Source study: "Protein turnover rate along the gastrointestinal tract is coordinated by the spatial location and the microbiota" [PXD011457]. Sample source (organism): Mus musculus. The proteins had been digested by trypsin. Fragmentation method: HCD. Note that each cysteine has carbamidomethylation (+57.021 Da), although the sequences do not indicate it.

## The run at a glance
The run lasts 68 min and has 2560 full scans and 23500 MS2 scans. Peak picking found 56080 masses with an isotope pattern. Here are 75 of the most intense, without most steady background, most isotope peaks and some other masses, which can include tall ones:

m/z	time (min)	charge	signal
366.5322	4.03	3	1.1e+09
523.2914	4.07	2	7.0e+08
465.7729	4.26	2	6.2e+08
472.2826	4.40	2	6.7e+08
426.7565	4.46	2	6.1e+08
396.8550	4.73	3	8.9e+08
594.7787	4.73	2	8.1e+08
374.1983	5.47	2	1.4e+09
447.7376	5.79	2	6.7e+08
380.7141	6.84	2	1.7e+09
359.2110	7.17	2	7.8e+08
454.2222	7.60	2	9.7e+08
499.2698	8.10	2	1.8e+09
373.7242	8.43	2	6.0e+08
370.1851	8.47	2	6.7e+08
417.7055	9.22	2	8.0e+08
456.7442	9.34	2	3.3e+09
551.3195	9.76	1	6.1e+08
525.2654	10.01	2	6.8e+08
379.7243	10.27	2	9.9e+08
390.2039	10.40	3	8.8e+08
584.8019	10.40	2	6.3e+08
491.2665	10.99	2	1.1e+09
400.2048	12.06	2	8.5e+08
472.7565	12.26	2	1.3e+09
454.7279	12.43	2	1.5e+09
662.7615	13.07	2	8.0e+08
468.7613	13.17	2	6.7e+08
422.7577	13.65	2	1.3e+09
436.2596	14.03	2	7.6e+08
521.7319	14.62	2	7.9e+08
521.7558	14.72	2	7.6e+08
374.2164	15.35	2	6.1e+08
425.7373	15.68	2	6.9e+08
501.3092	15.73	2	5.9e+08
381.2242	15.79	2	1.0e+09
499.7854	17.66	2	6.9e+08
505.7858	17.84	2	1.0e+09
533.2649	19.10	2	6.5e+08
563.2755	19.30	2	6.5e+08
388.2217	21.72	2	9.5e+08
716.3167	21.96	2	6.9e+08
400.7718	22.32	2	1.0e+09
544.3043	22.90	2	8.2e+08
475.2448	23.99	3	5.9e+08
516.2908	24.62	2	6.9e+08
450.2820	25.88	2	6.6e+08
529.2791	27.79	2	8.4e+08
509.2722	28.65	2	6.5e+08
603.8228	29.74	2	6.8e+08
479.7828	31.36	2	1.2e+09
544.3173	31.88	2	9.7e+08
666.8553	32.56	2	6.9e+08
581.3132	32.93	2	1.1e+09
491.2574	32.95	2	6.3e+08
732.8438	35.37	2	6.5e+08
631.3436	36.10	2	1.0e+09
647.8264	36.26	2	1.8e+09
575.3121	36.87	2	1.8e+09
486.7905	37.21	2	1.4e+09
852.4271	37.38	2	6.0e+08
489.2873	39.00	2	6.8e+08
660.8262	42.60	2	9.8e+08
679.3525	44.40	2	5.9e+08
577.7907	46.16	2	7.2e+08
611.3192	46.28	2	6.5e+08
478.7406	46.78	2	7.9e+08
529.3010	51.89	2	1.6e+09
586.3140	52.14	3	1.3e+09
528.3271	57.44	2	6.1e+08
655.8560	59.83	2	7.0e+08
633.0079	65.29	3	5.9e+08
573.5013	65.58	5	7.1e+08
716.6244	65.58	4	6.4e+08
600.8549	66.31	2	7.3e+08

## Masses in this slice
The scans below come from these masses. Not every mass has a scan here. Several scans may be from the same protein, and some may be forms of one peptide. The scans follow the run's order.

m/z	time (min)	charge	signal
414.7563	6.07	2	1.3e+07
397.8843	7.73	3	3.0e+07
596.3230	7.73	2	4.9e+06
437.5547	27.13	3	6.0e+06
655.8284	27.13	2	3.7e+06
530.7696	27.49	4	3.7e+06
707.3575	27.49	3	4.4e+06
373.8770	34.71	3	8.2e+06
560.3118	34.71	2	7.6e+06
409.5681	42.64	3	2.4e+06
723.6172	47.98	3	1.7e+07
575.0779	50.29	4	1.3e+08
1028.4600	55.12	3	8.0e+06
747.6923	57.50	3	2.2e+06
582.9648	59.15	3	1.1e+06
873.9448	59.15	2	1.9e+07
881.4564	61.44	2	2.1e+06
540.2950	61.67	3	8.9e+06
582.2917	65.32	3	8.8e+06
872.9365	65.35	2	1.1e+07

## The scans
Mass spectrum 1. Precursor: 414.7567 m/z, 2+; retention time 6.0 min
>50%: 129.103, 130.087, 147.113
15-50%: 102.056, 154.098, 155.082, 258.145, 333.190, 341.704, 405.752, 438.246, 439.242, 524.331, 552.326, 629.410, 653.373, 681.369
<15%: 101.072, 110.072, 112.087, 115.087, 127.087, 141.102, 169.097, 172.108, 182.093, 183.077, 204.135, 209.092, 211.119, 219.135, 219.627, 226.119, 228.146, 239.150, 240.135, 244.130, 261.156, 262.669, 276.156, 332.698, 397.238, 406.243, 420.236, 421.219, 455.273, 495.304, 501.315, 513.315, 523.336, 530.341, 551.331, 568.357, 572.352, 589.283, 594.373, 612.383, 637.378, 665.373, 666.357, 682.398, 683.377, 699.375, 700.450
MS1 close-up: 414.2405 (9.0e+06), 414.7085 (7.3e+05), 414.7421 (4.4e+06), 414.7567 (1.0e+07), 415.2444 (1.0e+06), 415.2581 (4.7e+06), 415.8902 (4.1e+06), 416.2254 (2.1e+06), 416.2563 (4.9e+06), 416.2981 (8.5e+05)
Candidate: QAVRINK - confident
Protein: Deoxynucleoside triphosphate triphosphohydrolase SAMHD1 (Samhd1, Q60710)
Annotation: 101.07 = a1; 112.09 = immonium R-NH3; 129.10 = y1-H2O; 130.09 = y1-NH3; 147.11 = y1; 172.11 = a2; 182.09 = b2-H2O; 183.08 = b2-NH3; 219.14 = b4-H2O²⁺; 219.63 = b4-NH3²⁺; 244.13 = y2-NH3; 261.16 = y2; 332.70 = b6-H2O²⁺; 333.19 = b6-NH3²⁺; 341.70 = b6²⁺; 405.75 = precursor-H2O²⁺; 406.24 = precursor-NH3²⁺; 438.25 = b4-NH3; 455.27 = b4; 513.32 = y4-NH3; 530.34 = y4; 551.33 = b5-NH3; 568.36 = b5; 612.38 = y5-NH3; 629.41 = y5; 665.37 = b6-NH3; 682.40 = b6; 700.45 = y6

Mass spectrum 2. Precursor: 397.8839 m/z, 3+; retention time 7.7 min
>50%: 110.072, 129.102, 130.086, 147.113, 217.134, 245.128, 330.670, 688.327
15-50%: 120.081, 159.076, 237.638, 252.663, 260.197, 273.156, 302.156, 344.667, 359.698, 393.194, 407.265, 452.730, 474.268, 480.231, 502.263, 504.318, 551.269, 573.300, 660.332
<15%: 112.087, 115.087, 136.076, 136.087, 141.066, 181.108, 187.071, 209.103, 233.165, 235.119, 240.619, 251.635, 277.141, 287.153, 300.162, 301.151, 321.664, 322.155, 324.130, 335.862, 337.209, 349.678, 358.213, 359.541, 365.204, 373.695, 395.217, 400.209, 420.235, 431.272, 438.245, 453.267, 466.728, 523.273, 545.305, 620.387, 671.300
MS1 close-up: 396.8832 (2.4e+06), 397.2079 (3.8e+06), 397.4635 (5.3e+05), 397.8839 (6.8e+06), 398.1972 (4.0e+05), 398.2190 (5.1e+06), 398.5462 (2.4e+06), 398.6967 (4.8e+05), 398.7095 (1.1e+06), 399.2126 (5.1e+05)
Candidate: DAHRAHPFIK - confident
Protein: Coatomer subunit epsilon (Cope, O89079)
Annotation: 110.07 = immonium H; 112.09 = immonium R-NH3; 120.08 = immonium F; 129.10 = y1-H2O; 130.09 = y1-NH3; 147.11 = y1; 159.08 = a2; 181.11 = int(AH-CO); 187.07 = b2; 209.10 = int(AH); 217.13 = int(PF-CO); 235.12 = int(HP); 240.62 = b4²⁺; 245.13 = int(PF); 252.66 = y4²⁺; 260.20 = y2; 324.13 = b3; 335.86 = y8³⁺; 344.67 = b6²⁺; 358.21 = int(PFI); 359.54 = y9³⁺; 365.20 = int(AHR); 393.19 = b7²⁺; 407.27 = y3; 466.73 = b8²⁺; 480.23 = b4; 502.26 = int(HRAH); 504.32 = y4; 523.27 = b9²⁺; 551.27 = b5; 660.33 = a6; 671.30 = b6-NH3; 688.33 = b6

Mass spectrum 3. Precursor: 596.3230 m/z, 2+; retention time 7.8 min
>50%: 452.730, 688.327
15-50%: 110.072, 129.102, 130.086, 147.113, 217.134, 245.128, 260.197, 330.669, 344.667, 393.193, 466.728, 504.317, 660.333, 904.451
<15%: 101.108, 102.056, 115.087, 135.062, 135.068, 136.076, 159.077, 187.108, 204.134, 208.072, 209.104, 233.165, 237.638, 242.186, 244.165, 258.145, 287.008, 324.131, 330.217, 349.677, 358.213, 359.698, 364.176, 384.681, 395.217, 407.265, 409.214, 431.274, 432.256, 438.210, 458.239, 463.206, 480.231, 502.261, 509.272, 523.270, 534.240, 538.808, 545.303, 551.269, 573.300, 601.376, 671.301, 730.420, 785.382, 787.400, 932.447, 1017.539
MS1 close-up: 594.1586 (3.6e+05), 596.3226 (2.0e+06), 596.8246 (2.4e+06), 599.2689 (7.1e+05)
Same neutral mass as scan 2, in a different charge state and at about the same time. Recurring here: that scan's b6²⁺, b7²⁺, b8²⁺, b9²⁺, y1, y2, y3 and y4.
Candidate: DAHRAHPFIK - confident
Protein: Coatomer subunit epsilon (Cope, O89079)
Annotation: 101.11 = immonium K; 110.07 = immonium H; 129.10 = y1-H2O; 130.09 = y1-NH3; 147.11 = y1; 159.08 = a2; 209.10 = int(AH); 217.13 = int(PF-CO); 242.19 = y2-H2O; 245.13 = int(PF); 260.20 = y2; 324.13 = b3; 344.67 = b6²⁺; 358.21 = int(PFI); 384.68 = b7-NH3²⁺; 393.19 = b7²⁺; 407.27 = y3; 463.21 = b4-NH3; 466.73 = b8²⁺; 480.23 = b4; 502.26 = int(HRAH); 504.32 = y4; 523.27 = b9²⁺; 534.24 = b5-NH3; 538.81 = y9²⁺; 551.27 = b5; 660.33 = a6; 671.30 = b6-NH3; 688.33 = b6; 785.38 = b7; 904.45 = a8; 932.45 = b8

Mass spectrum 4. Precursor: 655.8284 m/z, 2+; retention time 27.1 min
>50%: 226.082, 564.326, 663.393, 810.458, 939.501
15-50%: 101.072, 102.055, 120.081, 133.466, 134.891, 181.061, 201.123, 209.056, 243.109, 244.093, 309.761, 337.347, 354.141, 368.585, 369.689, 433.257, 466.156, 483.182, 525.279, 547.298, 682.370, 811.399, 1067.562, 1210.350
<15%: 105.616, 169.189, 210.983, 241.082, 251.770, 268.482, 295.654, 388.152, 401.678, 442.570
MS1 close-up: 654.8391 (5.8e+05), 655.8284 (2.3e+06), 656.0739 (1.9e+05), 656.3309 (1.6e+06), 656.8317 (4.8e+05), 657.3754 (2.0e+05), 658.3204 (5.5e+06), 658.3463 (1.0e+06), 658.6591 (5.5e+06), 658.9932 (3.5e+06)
Candidate: ENQEFVNFRK - confident
Protein: Protein NipSnap homolog 2 (Nipsnap2, O55126)
Annotation: 101.07 = immonium Q; 102.06 = a1; 120.08 = immonium F; 226.08 = b2-H2O; 243.11 = int(NQ); 244.09 = b2; 354.14 = b3-H2O; 433.26 = y3-NH3; 483.18 = b4-H2O; 525.28 = y8-H2O²⁺; 547.30 = y4-NH3; 564.33 = y4; 663.39 = y5; 810.46 = y6; 939.50 = y7; 1067.56 = y8

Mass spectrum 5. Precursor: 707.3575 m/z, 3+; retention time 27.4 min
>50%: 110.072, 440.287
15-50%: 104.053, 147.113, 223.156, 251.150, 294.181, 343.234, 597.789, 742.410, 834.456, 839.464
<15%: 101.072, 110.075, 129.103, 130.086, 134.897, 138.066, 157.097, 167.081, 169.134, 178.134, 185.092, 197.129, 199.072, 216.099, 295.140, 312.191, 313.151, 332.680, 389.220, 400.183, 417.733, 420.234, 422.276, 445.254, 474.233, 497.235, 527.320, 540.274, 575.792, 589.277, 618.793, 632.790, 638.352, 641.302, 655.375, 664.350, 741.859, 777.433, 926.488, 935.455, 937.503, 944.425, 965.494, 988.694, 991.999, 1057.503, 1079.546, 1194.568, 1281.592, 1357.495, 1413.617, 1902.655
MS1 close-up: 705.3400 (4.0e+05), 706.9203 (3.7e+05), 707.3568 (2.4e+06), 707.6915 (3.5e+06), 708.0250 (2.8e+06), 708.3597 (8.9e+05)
Candidate: HLGRAELGMNDSPSQSPPVK - confident
Protein: Acetyl-coenzyme A synthetase, cytoplasmic (Acss2, Q9QXG4)
Annotation: 101.07 = immonium Q; 104.05 = immonium M; 110.07 = immonium H; 129.10 = y1-H2O; 130.09 = y1-NH3; 147.11 = y1; 157.10 = int(SP-CO); 167.08 = int(SP-H2O); 169.13 = int(PV-CO); 185.09 = int(SP); 197.13 = int(PV); 216.10 = int(SQ); 223.16 = a2; 251.15 = b2; 294.18 = int(PPV); 295.14 = int(PSQ-H2O); 313.15 = int(PSQ); 332.68 = b6²⁺; 343.23 = y3; 389.22 = b7²⁺; 400.18 = int(SPSQ); 417.73 = b8²⁺; 420.23 = y8²⁺; 422.28 = y4-H2O; 440.29 = y4; 497.24 = int(PSQSP); 527.32 = y5; 540.27 = b10²⁺; 589.28 = b11-NH3²⁺; 597.79 = b11²⁺; 632.79 = b12-NH3²⁺; 638.35 = y6-NH3; 641.30 = b12²⁺; 655.38 = y6; 664.35 = b6; 742.41 = y7; 777.43 = b7; 834.46 = b8; 839.46 = y8; 926.49 = y9; 935.46 = y18²⁺; 937.50 = a9; 965.49 = b9; 992.00 = y19²⁺; 1079.55 = b10; 1194.57 = b11; 1281.59 = b12

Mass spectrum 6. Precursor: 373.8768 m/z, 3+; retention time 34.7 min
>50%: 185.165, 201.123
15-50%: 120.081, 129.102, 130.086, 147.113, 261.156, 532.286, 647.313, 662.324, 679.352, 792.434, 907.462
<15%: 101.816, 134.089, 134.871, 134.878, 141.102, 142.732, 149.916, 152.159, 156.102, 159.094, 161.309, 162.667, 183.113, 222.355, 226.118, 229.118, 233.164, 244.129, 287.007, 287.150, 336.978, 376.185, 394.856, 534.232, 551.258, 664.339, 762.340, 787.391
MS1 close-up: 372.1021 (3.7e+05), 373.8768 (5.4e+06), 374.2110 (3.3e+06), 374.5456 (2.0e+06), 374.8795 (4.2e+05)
Candidate: VLDIFRDNK - confident
Protein: Deoxynucleoside triphosphate triphosphohydrolase SAMHD1 (Samhd1, Q60710)
Annotation: 120.08 = immonium F; 129.10 = y1-H2O; 130.09 = y1-NH3; 147.11 = y1; 185.17 = a2; 201.12 = int(LD-CO); 229.12 = int(LD); 244.13 = y2-NH3; 261.16 = y2; 376.19 = y3; 532.29 = y4; 662.32 = y5-NH3; 679.35 = y5; 792.43 = y6; 907.46 = y7

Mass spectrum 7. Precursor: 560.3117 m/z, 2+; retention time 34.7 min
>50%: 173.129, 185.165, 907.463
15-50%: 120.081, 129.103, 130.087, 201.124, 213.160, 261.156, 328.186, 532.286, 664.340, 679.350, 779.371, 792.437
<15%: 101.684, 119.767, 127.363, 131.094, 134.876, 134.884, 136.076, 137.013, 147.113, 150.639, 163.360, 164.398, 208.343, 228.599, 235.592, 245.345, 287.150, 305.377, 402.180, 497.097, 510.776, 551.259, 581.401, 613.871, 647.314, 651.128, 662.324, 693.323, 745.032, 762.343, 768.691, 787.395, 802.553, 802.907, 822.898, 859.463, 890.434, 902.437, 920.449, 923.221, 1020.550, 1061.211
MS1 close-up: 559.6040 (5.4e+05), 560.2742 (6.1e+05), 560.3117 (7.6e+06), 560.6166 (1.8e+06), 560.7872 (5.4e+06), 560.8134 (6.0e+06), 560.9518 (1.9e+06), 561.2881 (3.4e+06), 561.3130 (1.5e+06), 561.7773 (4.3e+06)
Same neutral mass as scan 6, at another charge and at about the same time. The peaks in common include scan 6's y1, y2, y4, y5, y6 and y7.
Candidate: VLDIFRDNK - confident
Protein: Deoxynucleoside triphosphate triphosphohydrolase SAMHD1 (Samhd1, Q60710)
Annotation: 120.08 = immonium F; 129.10 = y1-H2O; 130.09 = y1-NH3; 147.11 = y1; 185.17 = a2; 213.16 = b2; 261.16 = y2; 328.19 = b3; 510.78 = y8²⁺; 532.29 = y4; 662.32 = y5-NH3; 679.35 = y5; 792.44 = y6; 859.46 = b7; 890.43 = y7-NH3; 907.46 = y7; 1020.55 = y8

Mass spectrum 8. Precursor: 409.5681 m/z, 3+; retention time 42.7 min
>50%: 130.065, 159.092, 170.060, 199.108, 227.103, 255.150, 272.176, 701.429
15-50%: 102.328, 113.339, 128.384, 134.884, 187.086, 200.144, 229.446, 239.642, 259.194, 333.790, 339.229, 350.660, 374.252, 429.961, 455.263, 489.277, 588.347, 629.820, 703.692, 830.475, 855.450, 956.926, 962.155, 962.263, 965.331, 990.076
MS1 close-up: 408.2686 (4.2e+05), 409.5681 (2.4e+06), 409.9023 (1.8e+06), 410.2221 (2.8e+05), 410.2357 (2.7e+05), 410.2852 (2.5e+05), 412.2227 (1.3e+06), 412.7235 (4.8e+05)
Candidate: WLPELVDRAK - confident
Protein: Methylmalonate-semialdehyde/malonate-semialdehyde dehydrogenase [acylating], mitochondrial (Aldh6a1, Q9EQ20)
Annotation: 159.09 = immonium W; 272.18 = a2; 374.25 = y3; 455.26 = y8-H2O²⁺; 489.28 = y4; 588.35 = y5; 701.43 = y6; 830.48 = y7

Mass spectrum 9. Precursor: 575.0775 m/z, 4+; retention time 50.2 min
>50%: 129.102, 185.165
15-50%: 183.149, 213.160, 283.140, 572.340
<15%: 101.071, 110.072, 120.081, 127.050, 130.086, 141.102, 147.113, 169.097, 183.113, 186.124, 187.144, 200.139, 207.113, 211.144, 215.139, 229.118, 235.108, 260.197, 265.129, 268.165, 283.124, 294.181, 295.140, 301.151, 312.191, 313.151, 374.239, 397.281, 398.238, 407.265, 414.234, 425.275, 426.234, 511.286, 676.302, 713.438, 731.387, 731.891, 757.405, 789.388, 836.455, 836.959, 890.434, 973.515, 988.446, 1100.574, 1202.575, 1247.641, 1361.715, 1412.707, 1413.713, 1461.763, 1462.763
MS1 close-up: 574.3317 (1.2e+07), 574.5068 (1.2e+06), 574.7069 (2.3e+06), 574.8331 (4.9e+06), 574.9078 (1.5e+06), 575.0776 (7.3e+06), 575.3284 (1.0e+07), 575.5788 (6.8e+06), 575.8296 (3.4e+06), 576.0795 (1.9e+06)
Candidate: LVIN(+0.98)GKPITIFQERDPTNIK - tentative
Protein: Glyceraldehyde-3-phosphate dehydrogenase (Gapdh, P16858), if the peptide is right
Annotation: 101.07 = immonium Q; 120.08 = immonium F; 129.10 = y1-H2O; 130.09 = y1-NH3; 147.11 = y1; 185.17 = a2; 213.16 = b2; 260.20 = y2; 294.18 = int(PIT-H2O); 295.14 = int(PTN-H2O); 301.15 = int(N(+0.98)GK); 312.19 = int(PIT); 313.15 = int(PTN); 374.24 = y3; 414.23 = int(IN(+0.98)GK); 425.28 = int(PITI); 426.23 = int(PTNI); 572.34 = y5; 731.39 = y12²⁺; 731.89 = y12²⁺ iso1; 836.46 = y14²⁺; 836.96 = y14²⁺ iso1; 1100.57 = y9; 1247.64 = y10; 1461.76 = y12; 1462.76 = y12 iso1

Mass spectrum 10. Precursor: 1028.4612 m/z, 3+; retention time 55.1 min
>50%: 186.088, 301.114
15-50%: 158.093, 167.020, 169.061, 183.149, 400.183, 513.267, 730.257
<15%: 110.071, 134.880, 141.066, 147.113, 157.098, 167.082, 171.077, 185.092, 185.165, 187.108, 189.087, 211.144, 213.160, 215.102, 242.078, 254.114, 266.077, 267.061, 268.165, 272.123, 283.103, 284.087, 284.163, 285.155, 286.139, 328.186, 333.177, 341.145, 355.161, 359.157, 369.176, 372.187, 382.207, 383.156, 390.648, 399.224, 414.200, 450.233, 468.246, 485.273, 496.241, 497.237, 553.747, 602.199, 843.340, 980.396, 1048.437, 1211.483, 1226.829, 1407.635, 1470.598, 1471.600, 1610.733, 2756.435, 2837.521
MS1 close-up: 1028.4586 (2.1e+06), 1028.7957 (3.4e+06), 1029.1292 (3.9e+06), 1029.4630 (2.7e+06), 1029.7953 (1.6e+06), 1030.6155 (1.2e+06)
Candidate: unknown

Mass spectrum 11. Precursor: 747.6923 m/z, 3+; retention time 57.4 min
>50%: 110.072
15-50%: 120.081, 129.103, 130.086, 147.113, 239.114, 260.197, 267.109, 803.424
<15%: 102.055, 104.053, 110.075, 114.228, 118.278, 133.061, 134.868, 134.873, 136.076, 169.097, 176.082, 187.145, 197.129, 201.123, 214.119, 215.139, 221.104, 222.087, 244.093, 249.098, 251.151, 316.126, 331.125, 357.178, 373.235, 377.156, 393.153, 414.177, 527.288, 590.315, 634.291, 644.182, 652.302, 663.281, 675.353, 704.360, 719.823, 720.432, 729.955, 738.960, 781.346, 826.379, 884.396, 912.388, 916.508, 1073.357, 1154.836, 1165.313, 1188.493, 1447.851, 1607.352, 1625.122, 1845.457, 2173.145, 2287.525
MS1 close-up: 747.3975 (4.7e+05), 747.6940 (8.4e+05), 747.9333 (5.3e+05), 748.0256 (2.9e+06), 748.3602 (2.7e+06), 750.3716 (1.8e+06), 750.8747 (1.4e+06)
Candidate: HEQGSIEMFEHLVNSNELK - confident
Protein: Deoxynucleoside triphosphate triphosphohydrolase SAMHD1 (Samhd1, Q60710)
Annotation: 102.06 = immonium E; 104.05 = immonium M; 110.07 = immonium H; 120.08 = immonium F; 129.10 = y1-H2O; 130.09 = y1-NH3; 147.11 = y1; 201.12 = int(SI); 214.12 = int(VN); 239.11 = a2; 244.09 = int(NE); 249.10 = b2-H2O; 251.15 = int(HL); 260.20 = y2; 267.11 = b2; 316.13 = int(NSN); 331.13 = int(SNE); 357.18 = int(NEL); 377.16 = b3-H2O; 414.18 = int(FEH); 527.29 = y9²⁺; 590.32 = y5; 634.29 = b6-H2O; 652.30 = b6; 663.28 = b11²⁺; 704.36 = y6; 719.82 = b12²⁺; 781.35 = b7; 803.42 = y7; 826.38 = b14²⁺; 884.40 = a8; 912.39 = b8; 916.51 = y8; 1188.49 = b10

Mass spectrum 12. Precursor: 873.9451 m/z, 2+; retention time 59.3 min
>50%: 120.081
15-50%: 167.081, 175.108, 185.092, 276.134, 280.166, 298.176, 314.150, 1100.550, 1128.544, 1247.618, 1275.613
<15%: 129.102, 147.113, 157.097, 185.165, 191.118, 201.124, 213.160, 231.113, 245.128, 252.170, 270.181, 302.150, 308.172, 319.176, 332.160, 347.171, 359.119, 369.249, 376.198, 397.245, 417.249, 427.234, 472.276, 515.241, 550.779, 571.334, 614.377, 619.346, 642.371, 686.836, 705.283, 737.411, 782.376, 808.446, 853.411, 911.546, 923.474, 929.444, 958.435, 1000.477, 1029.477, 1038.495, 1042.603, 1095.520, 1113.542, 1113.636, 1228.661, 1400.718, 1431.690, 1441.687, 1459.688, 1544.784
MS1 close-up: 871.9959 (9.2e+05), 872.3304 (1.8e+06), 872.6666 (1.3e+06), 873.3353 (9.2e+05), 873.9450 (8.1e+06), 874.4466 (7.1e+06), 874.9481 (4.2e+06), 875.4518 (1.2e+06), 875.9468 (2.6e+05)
Candidate: AGFAGDDAPRAVFPSIVG - confident
Protein: Actin, cytoplasmic 1 (Actb, P60710) (or a close relative)
Annotation: 120.08 = immonium F; 157.10 = y2-H2O; 167.08 = int(PS-H2O); 175.11 = y2; 185.09 = int(PS); 185.17 = int(IV-CO); 201.12 = int(SI); 213.16 = int(IV); 245.13 = int(FP); 270.18 = y3-H2O; 276.13 = b3; 280.17 = int(PSI-H2O); 298.18 = int(PSI); 314.15 = int(FPS-H2O); 319.18 = a4; 332.16 = int(FPS); 347.17 = b4; 359.12 = int(AGDD); 397.25 = int(PSIV); 472.28 = y5; 515.24 = b11²⁺; 571.33 = int(PRAVF); 619.35 = y6; 686.84 = b14²⁺; 705.28 = b8; 958.44 = b10; 1029.48 = b11; 1042.60 = y10; 1100.55 = a12; 1113.64 = y11; 1128.54 = b12; 1228.66 = y12; 1247.62 = a13; 1275.61 = b13; 1400.72 = y14; 1441.69 = b15-H2O; 1459.69 = b15

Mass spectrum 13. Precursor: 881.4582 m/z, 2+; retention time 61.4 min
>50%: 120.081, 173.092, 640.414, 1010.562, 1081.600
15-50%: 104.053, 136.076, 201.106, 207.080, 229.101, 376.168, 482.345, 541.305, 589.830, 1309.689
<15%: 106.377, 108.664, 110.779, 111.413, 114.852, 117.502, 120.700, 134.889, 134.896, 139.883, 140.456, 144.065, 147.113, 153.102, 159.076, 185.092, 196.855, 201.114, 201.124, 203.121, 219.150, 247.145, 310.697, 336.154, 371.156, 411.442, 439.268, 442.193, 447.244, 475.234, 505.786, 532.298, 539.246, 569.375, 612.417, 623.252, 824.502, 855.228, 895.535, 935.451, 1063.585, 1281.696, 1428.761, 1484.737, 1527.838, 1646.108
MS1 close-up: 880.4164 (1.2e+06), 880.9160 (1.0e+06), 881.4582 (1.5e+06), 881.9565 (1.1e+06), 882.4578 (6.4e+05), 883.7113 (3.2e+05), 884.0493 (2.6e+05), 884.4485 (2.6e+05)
Candidate: RVIISAPSADAPMFVMG - confident
Protein: Glyceraldehyde-3-phosphate dehydrogenase (Gapdh, P16858)
Annotation: 104.05 = immonium M; 120.08 = immonium F; 159.08 = int(SA); 185.09 = int(PS); 201.11 = int(PM-CO); 201.12 = int(IS); 207.08 = y2; 219.15 = int(FV-CO); 229.10 = int(PM); 247.15 = int(FV); 371.16 = int(PSAD); 376.17 = int(PMF); 439.27 = b9-H2O²⁺; 442.19 = int(PSADA); 475.23 = int(PMFV); 482.35 = b4; 505.79 = b10²⁺; 532.30 = b11-H2O²⁺; 539.25 = int(PSADAP); 541.31 = b11²⁺; 569.38 = b5; 589.83 = b12²⁺; 612.42 = a6; 640.41 = b6; 824.50 = b8; 895.54 = b9; 1010.56 = b10; 1063.59 = b11-H2O; 1081.60 = b11; 1281.70 = a13; 1309.69 = b13

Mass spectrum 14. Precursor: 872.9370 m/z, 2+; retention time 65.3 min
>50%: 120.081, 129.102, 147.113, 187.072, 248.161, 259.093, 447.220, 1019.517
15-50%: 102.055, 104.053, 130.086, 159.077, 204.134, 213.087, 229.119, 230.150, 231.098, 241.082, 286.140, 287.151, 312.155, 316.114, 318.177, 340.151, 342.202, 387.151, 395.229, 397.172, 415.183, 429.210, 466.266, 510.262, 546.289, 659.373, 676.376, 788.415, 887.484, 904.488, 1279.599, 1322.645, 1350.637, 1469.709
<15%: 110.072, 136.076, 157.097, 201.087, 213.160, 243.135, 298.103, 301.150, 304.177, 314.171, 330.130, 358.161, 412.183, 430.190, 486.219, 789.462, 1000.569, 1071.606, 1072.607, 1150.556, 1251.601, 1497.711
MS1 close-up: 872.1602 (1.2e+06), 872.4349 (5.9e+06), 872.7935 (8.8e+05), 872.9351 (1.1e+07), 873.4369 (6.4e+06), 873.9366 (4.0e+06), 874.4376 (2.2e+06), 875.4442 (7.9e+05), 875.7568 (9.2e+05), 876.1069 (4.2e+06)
Candidate: FRISTAIDDMEAFTK - confident
Protein: Deoxynucleoside triphosphate triphosphohydrolase SAMHD1 (Samhd1, Q60710)
Annotation: 102.06 = immonium E; 104.05 = immonium M; 120.08 = immonium F; 129.10 = y1-H2O; 130.09 = y1-NH3; 147.11 = y1; 230.15 = y2-H2O; 248.16 = y2; 287.15 = b2-NH3; 304.18 = b2; 395.23 = y3; 412.18 = y7-H2O²⁺; 466.27 = y4; 510.26 = b9²⁺; 676.38 = b6; 789.46 = b7; 904.49 = b8; 1019.52 = b9; 1150.56 = b10; 1251.60 = a11; 1279.60 = b11; 1322.65 = a12; 1350.64 = b12; 1469.71 = a13; 1497.71 = b13
Another precursor seems to contribute: EEVGEEAIVELVENGK (2+, m/z 872.44): 204.13 = y2; 259.09 = b2; 318.18 = y3; 358.16 = b3; 415.18 = b4; 447.22 = y4; 546.29 = y5; 659.37 = y6; 788.42 = y7; 887.48 = y8; 1000.57 = y9; 1071.61 = y10

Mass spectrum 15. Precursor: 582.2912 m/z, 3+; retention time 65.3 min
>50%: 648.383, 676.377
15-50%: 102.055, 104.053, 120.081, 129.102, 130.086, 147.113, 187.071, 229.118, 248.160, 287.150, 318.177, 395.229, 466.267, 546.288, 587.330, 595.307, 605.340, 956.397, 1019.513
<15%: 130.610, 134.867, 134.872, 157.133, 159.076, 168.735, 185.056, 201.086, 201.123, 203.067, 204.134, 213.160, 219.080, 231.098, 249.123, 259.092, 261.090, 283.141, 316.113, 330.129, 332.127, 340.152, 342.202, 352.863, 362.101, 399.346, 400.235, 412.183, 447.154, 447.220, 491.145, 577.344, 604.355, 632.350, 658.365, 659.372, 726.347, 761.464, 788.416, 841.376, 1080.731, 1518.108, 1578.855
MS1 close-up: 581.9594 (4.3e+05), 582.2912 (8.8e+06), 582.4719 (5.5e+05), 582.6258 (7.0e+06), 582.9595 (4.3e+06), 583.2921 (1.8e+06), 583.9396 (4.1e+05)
The same neutral mass as scan 14, in a different charge state and at about the same time. Shared peaks include scan 14's b6, b9, y1, y2, y3 and y4.
Candidate: FRISTAIDDMEAFTK - confident
Protein: Deoxynucleoside triphosphate triphosphohydrolase SAMHD1 (Samhd1, Q60710)
Annotation: 102.06 = immonium E; 104.05 = immonium M; 120.08 = immonium F; 129.10 = y1-H2O; 130.09 = y1-NH3; 147.11 = y1; 201.09 = int(EA); 201.12 = int(IS); 229.12 = int(ID); 248.16 = y2; 249.12 = int(FT); 261.09 = int(ME); 287.15 = b2-NH3; 332.13 = int(MEA); 362.10 = int(DDM); 395.23 = y3; 400.24 = b3-NH3; 412.18 = y7-H2O²⁺; 447.15 = int(DMEA); 466.27 = y4; 491.15 = int(DDME); 577.34 = a5; 587.33 = b5-H2O; 595.31 = y5; 605.34 = b5; 648.38 = a6; 658.37 = b6-H2O; 676.38 = b6; 726.35 = y6; 841.38 = y7; 956.40 = y8; 1019.51 = b9

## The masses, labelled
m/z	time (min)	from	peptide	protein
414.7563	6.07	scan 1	QAVRINK	Samhd1
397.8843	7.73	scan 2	DAHRAHPFIK	Cope
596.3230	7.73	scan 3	DAHRAHPFIK	Cope
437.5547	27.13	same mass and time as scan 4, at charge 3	ENQEFVNFRK	Nipsnap2
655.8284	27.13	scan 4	ENQEFVNFRK	Nipsnap2
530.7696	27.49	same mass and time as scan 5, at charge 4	HLGRAELGMNDSPSQSPPVK	Acss2
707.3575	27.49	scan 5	HLGRAELGMNDSPSQSPPVK	Acss2
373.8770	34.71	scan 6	VLDIFRDNK	Samhd1
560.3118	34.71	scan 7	VLDIFRDNK	Samhd1
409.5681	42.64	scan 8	WLPELVDRAK	Aldh6a1
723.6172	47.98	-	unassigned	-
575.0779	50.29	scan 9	LVIN(+0.98)GKPITIFQERDPTNIK (only a guess)	Gapdh, if the peptide is right
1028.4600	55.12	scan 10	unassigned	-
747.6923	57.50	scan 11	HEQGSIEMFEHLVNSNELK	Samhd1
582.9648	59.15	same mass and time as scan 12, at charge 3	AGFAGDDAPRAVFPSIVG	Actb (or a close relative)
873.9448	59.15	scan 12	AGFAGDDAPRAVFPSIVG	Actb (or a close relative)
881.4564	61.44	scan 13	RVIISAPSADAPMFVMG	Gapdh
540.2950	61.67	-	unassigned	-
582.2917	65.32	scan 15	FRISTAIDDMEAFTK	Samhd1
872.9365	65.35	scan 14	FRISTAIDDMEAFTK	Samhd1

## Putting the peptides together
- Scans 1, 6, 7, 11, 14 and 15: 4 peptides of Deoxynucleoside triphosphate triphosphohydrolase SAMHD1 (Samhd1, Q60710). These scans cover residues 96-104, 265-283, 450-464 and 570-576 of its 658 residues.